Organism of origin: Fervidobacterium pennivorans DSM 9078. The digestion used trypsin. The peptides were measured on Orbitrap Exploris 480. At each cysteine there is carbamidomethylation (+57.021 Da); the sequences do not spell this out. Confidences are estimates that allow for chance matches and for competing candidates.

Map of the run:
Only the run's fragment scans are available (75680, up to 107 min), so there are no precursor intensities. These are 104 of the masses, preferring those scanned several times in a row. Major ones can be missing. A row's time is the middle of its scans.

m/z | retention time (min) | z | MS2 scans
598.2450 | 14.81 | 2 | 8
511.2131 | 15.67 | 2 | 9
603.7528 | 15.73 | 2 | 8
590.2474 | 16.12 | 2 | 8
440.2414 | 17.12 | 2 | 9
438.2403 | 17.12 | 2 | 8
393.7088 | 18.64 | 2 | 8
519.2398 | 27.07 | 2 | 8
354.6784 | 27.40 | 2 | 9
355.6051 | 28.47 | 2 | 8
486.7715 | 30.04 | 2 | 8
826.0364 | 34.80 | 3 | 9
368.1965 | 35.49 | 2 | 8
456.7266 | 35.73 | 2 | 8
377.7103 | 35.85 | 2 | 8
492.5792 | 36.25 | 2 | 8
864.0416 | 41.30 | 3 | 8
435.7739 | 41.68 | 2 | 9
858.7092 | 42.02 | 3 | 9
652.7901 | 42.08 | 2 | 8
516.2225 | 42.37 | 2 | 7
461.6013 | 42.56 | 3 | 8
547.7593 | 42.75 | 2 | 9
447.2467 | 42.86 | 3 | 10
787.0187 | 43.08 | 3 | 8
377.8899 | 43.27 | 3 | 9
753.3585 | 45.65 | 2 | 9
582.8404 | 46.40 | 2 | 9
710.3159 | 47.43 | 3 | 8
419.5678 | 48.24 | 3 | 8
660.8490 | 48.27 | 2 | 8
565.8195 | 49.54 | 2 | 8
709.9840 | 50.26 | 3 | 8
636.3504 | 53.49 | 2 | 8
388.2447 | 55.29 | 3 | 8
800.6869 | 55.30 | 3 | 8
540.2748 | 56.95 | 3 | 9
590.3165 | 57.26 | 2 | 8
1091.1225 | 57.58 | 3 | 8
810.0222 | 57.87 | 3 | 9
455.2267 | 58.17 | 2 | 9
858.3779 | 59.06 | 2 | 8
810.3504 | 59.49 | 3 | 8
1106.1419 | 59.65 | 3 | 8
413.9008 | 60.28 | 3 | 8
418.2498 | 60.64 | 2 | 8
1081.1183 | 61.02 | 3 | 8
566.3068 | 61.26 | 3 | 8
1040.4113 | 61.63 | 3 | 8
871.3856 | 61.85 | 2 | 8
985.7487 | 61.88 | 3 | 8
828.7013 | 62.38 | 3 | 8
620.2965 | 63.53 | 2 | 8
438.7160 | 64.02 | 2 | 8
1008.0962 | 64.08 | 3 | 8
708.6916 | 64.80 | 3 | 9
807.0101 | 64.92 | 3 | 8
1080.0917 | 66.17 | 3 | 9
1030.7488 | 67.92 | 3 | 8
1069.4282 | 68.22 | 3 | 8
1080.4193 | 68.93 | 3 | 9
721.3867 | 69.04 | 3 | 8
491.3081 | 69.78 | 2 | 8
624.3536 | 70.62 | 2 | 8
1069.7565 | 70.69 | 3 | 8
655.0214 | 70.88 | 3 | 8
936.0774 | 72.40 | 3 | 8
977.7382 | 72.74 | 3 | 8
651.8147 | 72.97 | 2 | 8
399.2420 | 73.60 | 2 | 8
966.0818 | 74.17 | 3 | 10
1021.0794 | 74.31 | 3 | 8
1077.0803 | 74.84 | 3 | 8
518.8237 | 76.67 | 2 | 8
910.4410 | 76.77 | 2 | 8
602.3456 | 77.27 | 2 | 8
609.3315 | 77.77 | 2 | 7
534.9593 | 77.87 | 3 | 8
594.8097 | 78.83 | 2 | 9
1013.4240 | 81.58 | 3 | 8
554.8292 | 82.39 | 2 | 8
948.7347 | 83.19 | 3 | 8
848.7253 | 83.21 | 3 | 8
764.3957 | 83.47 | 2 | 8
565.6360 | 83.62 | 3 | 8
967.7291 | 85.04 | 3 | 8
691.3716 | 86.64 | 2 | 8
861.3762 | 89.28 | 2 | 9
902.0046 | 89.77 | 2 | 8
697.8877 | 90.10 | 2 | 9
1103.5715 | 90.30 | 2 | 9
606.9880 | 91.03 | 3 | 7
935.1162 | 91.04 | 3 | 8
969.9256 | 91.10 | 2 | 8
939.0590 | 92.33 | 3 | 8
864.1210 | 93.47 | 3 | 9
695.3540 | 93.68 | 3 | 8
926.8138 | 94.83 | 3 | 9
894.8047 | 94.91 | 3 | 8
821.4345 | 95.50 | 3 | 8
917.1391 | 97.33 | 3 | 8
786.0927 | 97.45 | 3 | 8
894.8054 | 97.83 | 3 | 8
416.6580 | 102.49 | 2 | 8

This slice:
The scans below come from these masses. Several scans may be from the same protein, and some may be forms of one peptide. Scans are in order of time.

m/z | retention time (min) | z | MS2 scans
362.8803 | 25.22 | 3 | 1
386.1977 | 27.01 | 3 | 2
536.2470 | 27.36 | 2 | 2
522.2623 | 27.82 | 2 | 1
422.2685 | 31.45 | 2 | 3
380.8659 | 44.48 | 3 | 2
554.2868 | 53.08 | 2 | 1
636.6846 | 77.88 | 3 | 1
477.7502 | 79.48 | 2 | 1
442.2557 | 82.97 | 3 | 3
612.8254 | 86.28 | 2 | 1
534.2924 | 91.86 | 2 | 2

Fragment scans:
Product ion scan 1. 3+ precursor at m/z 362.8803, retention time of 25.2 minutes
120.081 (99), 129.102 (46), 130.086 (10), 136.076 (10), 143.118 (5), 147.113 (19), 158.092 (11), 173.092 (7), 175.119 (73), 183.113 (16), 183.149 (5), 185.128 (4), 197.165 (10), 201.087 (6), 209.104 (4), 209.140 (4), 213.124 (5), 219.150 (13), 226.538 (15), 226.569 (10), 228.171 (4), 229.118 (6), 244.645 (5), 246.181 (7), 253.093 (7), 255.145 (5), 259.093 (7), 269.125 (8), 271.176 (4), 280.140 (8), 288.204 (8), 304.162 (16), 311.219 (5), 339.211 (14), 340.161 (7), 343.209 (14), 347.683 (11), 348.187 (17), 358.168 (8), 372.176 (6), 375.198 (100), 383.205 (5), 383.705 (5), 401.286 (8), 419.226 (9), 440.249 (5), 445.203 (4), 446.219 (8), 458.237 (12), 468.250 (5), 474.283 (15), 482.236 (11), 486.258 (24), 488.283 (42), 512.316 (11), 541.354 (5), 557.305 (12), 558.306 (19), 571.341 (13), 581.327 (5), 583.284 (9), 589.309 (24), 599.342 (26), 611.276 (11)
Ions assigned:
175.119  y1
304.162  y2
375.198  y3
488.283  y4
244.645  y4^2+
158.092  y1-NH3
358.168  y3-NH3
First choice: LTQKQLAER
P(correct): 65%
From: XRE family transcriptional regulator (ENT72_08595, A0A7C4VXC0), if the peptide is right

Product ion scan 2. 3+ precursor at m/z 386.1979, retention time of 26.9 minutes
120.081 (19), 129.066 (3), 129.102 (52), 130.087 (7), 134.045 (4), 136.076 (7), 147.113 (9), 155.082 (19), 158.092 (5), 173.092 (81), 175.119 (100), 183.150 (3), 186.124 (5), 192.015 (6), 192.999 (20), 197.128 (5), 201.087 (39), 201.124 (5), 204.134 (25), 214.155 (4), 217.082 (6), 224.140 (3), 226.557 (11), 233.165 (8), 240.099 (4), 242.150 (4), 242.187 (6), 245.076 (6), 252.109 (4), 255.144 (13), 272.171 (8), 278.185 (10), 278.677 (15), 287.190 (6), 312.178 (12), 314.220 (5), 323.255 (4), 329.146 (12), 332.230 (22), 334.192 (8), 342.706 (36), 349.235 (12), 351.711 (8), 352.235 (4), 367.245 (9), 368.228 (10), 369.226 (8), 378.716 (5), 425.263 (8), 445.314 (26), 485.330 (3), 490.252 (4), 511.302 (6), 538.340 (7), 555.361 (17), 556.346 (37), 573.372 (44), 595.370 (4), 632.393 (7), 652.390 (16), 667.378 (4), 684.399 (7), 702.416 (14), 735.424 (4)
Ions assigned:
175.119  y1
312.178  y2
425.263  y3
595.370  y5
652.390  y6
158.092  y1-NH3
735.424  y7-CH4SO
201.124  a2
First choice: IDEM[Oxidation]GGLIHR
P(correct): 99%
From: Formate hydrogenlyase subunit 3/multisubunit Na+/H+ antiporter, MnhD subunit (Ferpe_2015, H9UEW9)

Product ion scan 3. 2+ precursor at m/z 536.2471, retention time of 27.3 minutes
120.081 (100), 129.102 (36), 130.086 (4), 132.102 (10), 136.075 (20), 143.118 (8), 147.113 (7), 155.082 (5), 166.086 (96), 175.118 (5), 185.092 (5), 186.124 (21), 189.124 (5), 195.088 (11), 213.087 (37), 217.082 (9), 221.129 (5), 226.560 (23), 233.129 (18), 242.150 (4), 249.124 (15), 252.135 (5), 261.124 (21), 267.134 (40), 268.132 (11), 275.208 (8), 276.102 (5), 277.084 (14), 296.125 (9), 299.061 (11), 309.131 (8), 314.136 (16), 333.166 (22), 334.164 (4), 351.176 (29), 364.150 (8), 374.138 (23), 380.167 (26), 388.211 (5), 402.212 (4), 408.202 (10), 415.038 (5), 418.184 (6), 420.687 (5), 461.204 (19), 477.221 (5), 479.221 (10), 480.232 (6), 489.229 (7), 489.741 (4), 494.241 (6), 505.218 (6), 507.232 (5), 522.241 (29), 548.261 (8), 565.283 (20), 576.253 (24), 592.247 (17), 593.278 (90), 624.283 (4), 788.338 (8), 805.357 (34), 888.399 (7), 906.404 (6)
Ions assigned:
166.086  y1
267.134  y2
351.176  b3
408.202  b4
522.241  b5
593.278  b6
805.357  b8
906.404  b9
249.124  y2-H2O
364.150  y3-H2O
461.204  y4-H2O
420.687  y8-H2O^2+
333.166  b3-H2O
505.218  b5-NH3
576.253  b6-NH3
788.338  b8-NH3
888.399  b9-H2O
186.124  a2
565.283  a6
185.092  internal-PD-CO
195.088  internal-HG
213.087  internal-PD
217.082  internal-DT
296.125  internal-PDT-H2O
309.131  internal-HGN
314.136  internal-PDT
380.167  internal-HGNA
120.081  imm. F
First choice: NVHGNAPDTF
P(correct): 99%
From: Formate hydrogenlyase subunit 3/multisubunit Na+/H+ antiporter, MnhD subunit (Ferpe_2015, H9UEW9)

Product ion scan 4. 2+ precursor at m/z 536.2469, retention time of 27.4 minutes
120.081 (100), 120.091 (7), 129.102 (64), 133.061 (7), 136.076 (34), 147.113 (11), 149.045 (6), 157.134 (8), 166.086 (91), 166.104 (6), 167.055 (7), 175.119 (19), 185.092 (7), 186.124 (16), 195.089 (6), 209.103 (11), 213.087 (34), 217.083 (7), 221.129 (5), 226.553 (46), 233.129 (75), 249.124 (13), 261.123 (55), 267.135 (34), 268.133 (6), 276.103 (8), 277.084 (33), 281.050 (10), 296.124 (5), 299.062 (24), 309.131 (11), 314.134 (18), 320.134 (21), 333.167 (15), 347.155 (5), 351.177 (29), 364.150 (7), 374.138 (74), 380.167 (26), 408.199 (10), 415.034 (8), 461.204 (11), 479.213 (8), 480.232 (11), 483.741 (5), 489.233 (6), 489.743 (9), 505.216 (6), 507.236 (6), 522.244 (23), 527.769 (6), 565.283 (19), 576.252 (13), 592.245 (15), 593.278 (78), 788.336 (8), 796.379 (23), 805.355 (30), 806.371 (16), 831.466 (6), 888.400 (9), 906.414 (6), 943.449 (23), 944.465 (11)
Same precursor as scan 3 and at about the same time. Recurring here: scan 3's b3, b4, b5, b6, b8, b9, y1 and y2.
Ions assigned:
166.086  y1
267.135  y2
479.213  y4
351.177  b3
408.199  b4
522.244  b5
593.278  b6
805.355  b8
906.414  b9
249.124  y2-H2O
364.150  y3-H2O
461.204  y4-H2O
333.167  b3-H2O
505.216  b5-NH3
576.252  b6-NH3
788.336  b8-NH3
888.400  b9-H2O
186.124  a2
565.283  a6
296.124  internal-PDT-H2O
309.131  internal-HGN
314.134  internal-PDT
380.167  internal-HGNA
120.081  imm. F
First choice: NVHGNAPDTF
P(correct): 99%
From: Formate hydrogenlyase subunit 3/multisubunit Na+/H+ antiporter, MnhD subunit (Ferpe_2015, H9UEW9)

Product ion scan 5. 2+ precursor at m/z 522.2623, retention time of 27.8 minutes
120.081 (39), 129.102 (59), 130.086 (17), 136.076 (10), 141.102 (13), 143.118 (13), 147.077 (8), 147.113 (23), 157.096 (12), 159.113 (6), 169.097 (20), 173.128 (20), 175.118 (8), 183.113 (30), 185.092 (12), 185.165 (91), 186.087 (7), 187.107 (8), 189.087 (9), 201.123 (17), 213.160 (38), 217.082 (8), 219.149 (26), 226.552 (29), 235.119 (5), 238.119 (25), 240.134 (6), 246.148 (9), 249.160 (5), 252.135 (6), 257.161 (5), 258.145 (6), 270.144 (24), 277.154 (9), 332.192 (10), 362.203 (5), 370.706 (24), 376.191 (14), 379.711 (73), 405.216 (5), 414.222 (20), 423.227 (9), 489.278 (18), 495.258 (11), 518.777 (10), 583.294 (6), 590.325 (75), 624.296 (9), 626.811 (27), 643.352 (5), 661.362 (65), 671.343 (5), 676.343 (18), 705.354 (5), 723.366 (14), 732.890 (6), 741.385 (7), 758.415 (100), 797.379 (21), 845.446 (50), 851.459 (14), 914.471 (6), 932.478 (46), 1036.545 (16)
Ions assigned:
147.113  y1
362.203  y3
797.379  y7
129.102  y1-H2O
130.086  y1-NH3
257.161  y2-H2O
258.145  y2-NH3
219.149  a2
120.081  imm. F
First choice: FVSNSFSQK
P(correct): 90%
From: Ribosomal RNA small subunit methyltransferase A (rsmA, H9UAU2)
Looks chimeric with: VLVSEGQKVEYGQK (3+), giving b2 213.160, y3 332.192, y4 495.258, y5 624.296, y6 723.366, y7 851.459, y9 1036.545

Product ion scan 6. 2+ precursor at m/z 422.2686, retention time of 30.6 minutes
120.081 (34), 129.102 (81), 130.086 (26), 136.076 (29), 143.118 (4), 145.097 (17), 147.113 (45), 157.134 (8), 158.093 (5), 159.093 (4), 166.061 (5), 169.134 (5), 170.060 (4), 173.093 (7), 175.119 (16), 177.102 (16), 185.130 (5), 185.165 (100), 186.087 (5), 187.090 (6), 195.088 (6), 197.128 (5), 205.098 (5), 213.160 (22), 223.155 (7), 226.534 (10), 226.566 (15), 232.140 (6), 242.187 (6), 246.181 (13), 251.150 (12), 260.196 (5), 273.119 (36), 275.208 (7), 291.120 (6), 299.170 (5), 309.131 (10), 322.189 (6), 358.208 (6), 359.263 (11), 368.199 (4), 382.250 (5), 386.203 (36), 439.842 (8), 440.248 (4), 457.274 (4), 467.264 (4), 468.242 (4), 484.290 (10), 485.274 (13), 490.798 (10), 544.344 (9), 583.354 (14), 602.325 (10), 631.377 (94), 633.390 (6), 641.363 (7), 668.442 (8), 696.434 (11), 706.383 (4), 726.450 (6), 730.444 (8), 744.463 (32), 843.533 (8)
Ions assigned:
147.113  y1
246.181  y2
359.263  y3
544.344  y5
631.377  y6
744.463  y7
213.160  b2
485.274  b5
129.102  y1-H2O
130.086  y1-NH3
726.450  y7-H2O
467.264  b5-H2O
468.242  b5-NH3
185.165  a2
457.274  a5
843.533  prec
158.093  internal-GQ-CO
186.087  internal-GQ
273.119  internal-SGQ
299.170  internal-GQL
386.203  internal-LSGQ
First choice: VLSGQLVK
P(correct): 95%
Could also be: VLGTNVIK, 5%
From: Formate hydrogenlyase subunit 3/multisubunit Na+/H+ antiporter, MnhD subunit (Ferpe_2015, H9UEW9)

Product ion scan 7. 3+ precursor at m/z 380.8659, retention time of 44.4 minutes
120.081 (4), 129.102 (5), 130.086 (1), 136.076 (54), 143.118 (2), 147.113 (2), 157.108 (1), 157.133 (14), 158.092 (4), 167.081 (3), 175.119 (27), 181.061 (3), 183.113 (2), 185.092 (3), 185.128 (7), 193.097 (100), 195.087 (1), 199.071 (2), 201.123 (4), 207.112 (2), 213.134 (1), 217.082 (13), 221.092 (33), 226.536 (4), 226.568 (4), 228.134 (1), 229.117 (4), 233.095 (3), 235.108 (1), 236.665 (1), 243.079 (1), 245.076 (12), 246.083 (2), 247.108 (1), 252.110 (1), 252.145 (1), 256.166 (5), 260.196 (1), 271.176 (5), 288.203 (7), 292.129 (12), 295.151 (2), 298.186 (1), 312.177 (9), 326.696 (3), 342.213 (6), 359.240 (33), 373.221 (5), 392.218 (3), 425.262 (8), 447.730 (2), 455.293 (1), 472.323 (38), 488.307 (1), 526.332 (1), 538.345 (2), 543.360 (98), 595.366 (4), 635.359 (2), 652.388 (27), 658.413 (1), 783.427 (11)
Compared with scan 2, this peptide measures about 16.00 Da lighter. The peaks in common include that scan's y1, y2, y3, y5 and y6.
Ions assigned:
175.119  y1
312.177  y2
425.262  y3
213.134  y3^2+
538.345  y4
595.366  y5
298.186  y5^2+
652.388  y6
326.696  y6^2+
783.427  y7
392.218  y7^2+
229.117  b2
157.108  y1-H2O
158.092  y1-NH3
295.151  y2-NH3
635.359  y6-NH3
447.730  y8-H2O^2+
201.123  a2
First choice: IDEMGGLIHR
P(correct): 99%
From: Formate hydrogenlyase subunit 3/multisubunit Na+/H+ antiporter, MnhD subunit (Ferpe_2015, H9UEW9)

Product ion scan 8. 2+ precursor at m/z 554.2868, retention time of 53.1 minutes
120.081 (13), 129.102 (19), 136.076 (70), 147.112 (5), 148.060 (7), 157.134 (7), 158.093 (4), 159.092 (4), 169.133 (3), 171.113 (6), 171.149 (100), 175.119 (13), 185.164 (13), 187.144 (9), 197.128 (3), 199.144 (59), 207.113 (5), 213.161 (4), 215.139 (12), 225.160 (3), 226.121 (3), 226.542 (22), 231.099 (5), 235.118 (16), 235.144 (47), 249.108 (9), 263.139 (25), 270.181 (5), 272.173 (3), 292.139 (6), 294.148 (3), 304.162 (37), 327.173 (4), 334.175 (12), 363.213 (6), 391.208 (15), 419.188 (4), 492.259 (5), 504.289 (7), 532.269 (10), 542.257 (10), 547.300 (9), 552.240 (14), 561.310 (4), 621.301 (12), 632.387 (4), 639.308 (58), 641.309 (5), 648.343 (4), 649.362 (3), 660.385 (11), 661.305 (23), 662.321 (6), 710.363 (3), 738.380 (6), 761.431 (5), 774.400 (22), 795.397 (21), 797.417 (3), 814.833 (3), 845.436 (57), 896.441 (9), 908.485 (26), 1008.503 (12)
Ions assigned:
175.119  y1
304.162  y2
419.188  y3
532.269  y4
774.400  y6
845.436  y7
1008.503  y8
263.139  b2
334.175  b3
158.093  y1-NH3
235.144  a2
136.076  imm. Y
First choice: VYAIEIDER
P(correct): 99%
From: Ribosomal RNA small subunit methyltransferase A (rsmA, H9UAU2)

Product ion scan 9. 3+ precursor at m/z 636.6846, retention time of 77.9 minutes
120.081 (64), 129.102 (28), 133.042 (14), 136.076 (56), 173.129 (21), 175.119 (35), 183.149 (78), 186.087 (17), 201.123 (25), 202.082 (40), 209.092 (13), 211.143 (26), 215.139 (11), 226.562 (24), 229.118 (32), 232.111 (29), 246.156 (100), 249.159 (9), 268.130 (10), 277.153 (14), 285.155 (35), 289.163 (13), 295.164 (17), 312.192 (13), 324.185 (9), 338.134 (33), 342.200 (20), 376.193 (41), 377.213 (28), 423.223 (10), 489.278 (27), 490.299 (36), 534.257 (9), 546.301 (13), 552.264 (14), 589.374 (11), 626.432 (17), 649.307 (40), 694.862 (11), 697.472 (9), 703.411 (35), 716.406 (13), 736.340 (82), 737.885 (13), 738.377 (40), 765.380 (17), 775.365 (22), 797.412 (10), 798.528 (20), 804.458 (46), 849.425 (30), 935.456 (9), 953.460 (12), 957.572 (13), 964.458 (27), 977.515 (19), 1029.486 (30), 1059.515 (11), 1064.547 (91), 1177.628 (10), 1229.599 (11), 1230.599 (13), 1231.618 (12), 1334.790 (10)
Ions assigned:
175.119  y1
626.432  y5
697.472  y6
798.528  y7
1334.790  y11
133.042  a1
232.111  a2
136.076  imm. Y
First choice: CVSNIPYYITAPILKR
P(correct): 90%
From: Ribosomal RNA small subunit methyltransferase A (rsmA, H9UAU2)

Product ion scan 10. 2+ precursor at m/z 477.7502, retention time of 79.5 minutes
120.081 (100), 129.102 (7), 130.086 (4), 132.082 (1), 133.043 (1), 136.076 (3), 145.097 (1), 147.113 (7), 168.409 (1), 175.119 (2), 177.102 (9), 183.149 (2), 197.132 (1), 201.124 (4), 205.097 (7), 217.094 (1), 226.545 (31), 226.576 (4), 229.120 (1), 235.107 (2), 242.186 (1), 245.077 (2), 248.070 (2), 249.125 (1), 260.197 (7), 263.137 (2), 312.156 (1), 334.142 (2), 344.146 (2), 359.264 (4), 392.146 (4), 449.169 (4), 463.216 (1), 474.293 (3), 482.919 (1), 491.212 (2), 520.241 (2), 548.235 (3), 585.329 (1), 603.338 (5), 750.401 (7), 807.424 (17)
Ions assigned:
147.113  y1
260.197  y2
359.264  y3
474.293  y4
603.338  y5
750.401  y6
807.424  y7
205.097  b2
129.102  y1-H2O
130.086  y1-NH3
242.186  y2-H2O
585.329  y5-H2O
177.102  a2
245.077  internal-ED
334.142  internal-GFE
344.146  internal-EDV
392.146  internal-FED
449.169  internal-GFED
491.212  internal-FEDV
120.081  imm. F
First choice: FGFEDVLK
P(correct): 99%
From: Formate hydrogenlyase subunit 3/multisubunit Na+/H+ antiporter, MnhD subunit (Ferpe_2015, H9UEW9)

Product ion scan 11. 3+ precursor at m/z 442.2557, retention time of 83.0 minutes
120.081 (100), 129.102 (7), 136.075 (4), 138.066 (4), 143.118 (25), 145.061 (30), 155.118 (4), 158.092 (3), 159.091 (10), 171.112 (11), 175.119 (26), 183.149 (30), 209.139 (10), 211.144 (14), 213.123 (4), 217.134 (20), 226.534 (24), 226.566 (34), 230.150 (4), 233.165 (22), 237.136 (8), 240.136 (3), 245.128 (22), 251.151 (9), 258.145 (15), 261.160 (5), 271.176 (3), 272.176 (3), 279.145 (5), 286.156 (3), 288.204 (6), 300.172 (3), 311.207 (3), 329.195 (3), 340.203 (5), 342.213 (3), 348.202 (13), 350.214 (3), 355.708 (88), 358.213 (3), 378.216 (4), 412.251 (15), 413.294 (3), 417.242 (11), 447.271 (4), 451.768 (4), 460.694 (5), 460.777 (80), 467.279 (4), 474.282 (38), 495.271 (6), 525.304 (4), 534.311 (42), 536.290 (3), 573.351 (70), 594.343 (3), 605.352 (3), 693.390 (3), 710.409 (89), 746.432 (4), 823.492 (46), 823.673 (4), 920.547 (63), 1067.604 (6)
Ions assigned:
175.119  y1
288.204  y2
474.282  y3
573.351  y4
710.409  y5
355.708  y5^2+
823.492  y6
412.251  y6^2+
920.547  y7
460.777  y7^2+
534.311  y8^2+
145.061  b2
258.145  b3
158.092  y1-NH3
271.176  y2-NH3
240.136  b3-H2O
417.242  b8-H2O^2+
230.150  a3
143.118  internal-GI-CO
171.112  internal-GI
183.149  internal-PL-CO
209.139  internal-HV-CO
211.144  internal-PL
217.134  internal-FP-CO
233.165  internal-IF-CO
237.136  internal-HV
245.128  internal-FP
251.151  internal-LH
261.160  internal-IF
272.176  internal-WL-CO
286.156  internal-VW
300.172  internal-WL
348.202  internal-PLH
358.213  internal-IFP
447.271  internal-PLHV
495.271  internal-FPLH
746.432  internal-PLHVWL
120.081  imm. F
159.091  imm. W
First choice: SGIFPLHVWLR
P(correct): 99%
From: Formate hydrogenlyase subunit 3/multisubunit Na+/H+ antiporter, MnhD subunit (Ferpe_2015, H9UEW9)

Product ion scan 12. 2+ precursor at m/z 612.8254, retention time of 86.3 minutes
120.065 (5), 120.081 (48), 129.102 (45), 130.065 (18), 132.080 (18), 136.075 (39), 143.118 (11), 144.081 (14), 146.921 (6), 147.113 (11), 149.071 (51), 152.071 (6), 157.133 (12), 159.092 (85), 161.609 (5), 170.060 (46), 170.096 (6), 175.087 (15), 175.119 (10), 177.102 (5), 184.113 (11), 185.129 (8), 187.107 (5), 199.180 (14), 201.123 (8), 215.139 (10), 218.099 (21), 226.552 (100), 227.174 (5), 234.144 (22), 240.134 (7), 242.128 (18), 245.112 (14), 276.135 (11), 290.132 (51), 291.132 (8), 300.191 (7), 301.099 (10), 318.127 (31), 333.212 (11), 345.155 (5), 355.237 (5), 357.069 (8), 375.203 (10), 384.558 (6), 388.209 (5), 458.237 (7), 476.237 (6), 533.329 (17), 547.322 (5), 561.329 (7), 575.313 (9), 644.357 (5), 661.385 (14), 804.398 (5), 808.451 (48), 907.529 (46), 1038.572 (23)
Ions assigned:
147.113  y1
234.144  y2
333.212  y3
533.329  y5
661.385  y6
808.451  y7
907.529  y8
1038.572  y9
318.127  b2
129.102  y1-H2O
644.357  y6-NH3
290.132  a2
300.191  internal-SLV
375.203  internal-VFQ
120.081  imm. F
159.092  imm. W
First choice: WMVFQSLVSK
P(correct): 99%
From: Formate hydrogenlyase subunit 3/multisubunit Na+/H+ antiporter, MnhD subunit (Ferpe_2015, H9UEW9)

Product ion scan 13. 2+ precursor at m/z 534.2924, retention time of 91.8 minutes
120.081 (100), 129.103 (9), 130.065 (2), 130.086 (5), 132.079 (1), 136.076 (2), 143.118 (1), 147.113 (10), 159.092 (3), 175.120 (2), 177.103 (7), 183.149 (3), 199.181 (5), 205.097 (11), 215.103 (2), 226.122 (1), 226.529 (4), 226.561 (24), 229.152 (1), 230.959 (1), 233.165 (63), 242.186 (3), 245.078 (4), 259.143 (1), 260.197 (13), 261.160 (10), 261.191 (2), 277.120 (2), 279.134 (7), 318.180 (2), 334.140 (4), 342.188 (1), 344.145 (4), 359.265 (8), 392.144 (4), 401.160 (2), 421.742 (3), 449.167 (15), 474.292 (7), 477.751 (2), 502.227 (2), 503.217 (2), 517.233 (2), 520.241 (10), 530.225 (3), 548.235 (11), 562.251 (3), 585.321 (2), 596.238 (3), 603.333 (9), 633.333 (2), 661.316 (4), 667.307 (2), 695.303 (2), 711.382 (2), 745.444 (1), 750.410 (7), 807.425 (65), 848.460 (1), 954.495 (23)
Relative to scan 10, the neutral mass is about 113.08 Da heavier. Recurring here: scan 10's y1, y2, y3, y4, y5, y6 and y7. Moved by the same mass: that scan's b2 to 318.180 (b3 here).
Ions assigned:
147.113  y1
260.197  y2
359.265  y3
474.292  y4
603.333  y5
750.410  y6
807.425  y7
954.495  y8
477.751  y8^2+
261.160  b2
318.180  b3
129.103  y1-H2O
130.086  y1-NH3
242.186  y2-H2O
585.321  y5-H2O
233.165  a2
177.103  internal-FG-CO
205.097  internal-FG
215.103  internal-DV
245.078  internal-ED
277.120  internal-FE
334.140  internal-GFE
344.145  internal-EDV
392.144  internal-FED
449.167  internal-GFED
120.081  imm. F
First choice: LFGFEDVLK
P(correct): 99%
From: Formate hydrogenlyase subunit 3/multisubunit Na+/H+ antiporter, MnhD subunit (Ferpe_2015, H9UEW9)

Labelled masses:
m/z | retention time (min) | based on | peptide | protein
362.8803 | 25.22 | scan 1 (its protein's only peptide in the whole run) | LTQKQLAER (uncertain) | XRE family transcriptional regulator (A0A7C4VXC0), if the peptide is right (rests on one peptide)
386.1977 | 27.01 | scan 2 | IDEM[Oxidation]GGLIHR | Formate hydrogenlyase subunit 3/multisubunit Na+/H+ antiporter, MnhD subunit (H9UEW9)
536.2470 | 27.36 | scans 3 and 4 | NVHGNAPDTF | Formate hydrogenlyase subunit 3/multisubunit Na+/H+ antiporter, MnhD subunit (H9UEW9)
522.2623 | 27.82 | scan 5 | FVSNSFSQK | rsmA
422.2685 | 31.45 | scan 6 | VLSGQLVK | Formate hydrogenlyase subunit 3/multisubunit Na+/H+ antiporter, MnhD subunit (H9UEW9)
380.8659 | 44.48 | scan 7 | IDEMGGLIHR | Formate hydrogenlyase subunit 3/multisubunit Na+/H+ antiporter, MnhD subunit (H9UEW9)
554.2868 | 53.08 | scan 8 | VYAIEIDER | rsmA
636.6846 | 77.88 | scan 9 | CVSNIPYYITAPILKR | rsmA
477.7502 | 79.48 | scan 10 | FGFEDVLK | Formate hydrogenlyase subunit 3/multisubunit Na+/H+ antiporter, MnhD subunit (H9UEW9)
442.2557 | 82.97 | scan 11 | SGIFPLHVWLR | Formate hydrogenlyase subunit 3/multisubunit Na+/H+ antiporter, MnhD subunit (H9UEW9)
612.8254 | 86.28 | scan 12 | WMVFQSLVSK | Formate hydrogenlyase subunit 3/multisubunit Na+/H+ antiporter, MnhD subunit (H9UEW9)
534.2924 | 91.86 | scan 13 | LFGFEDVLK | Formate hydrogenlyase subunit 3/multisubunit Na+/H+ antiporter, MnhD subunit (H9UEW9)

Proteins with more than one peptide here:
- Scans 2, 3, 4, 6, 7, 10, 11, 12 and 13: 7 peptides of Formate hydrogenlyase subunit 3/multisubunit Na+/H+ antiporter, MnhD subunit (Ferpe_2015, H9UEW9). These scans cover residues 52-60, 205-225, 228-235, 349-358 and 386-395 of its 604 residues.
- Scans 5, 8 and 9: 3 peptides of Ribosomal RNA small subunit methyltransferase A (rsmA, H9UAU2). These scans cover residues 67-75, 111-126 and 213-221 of its 276 residues.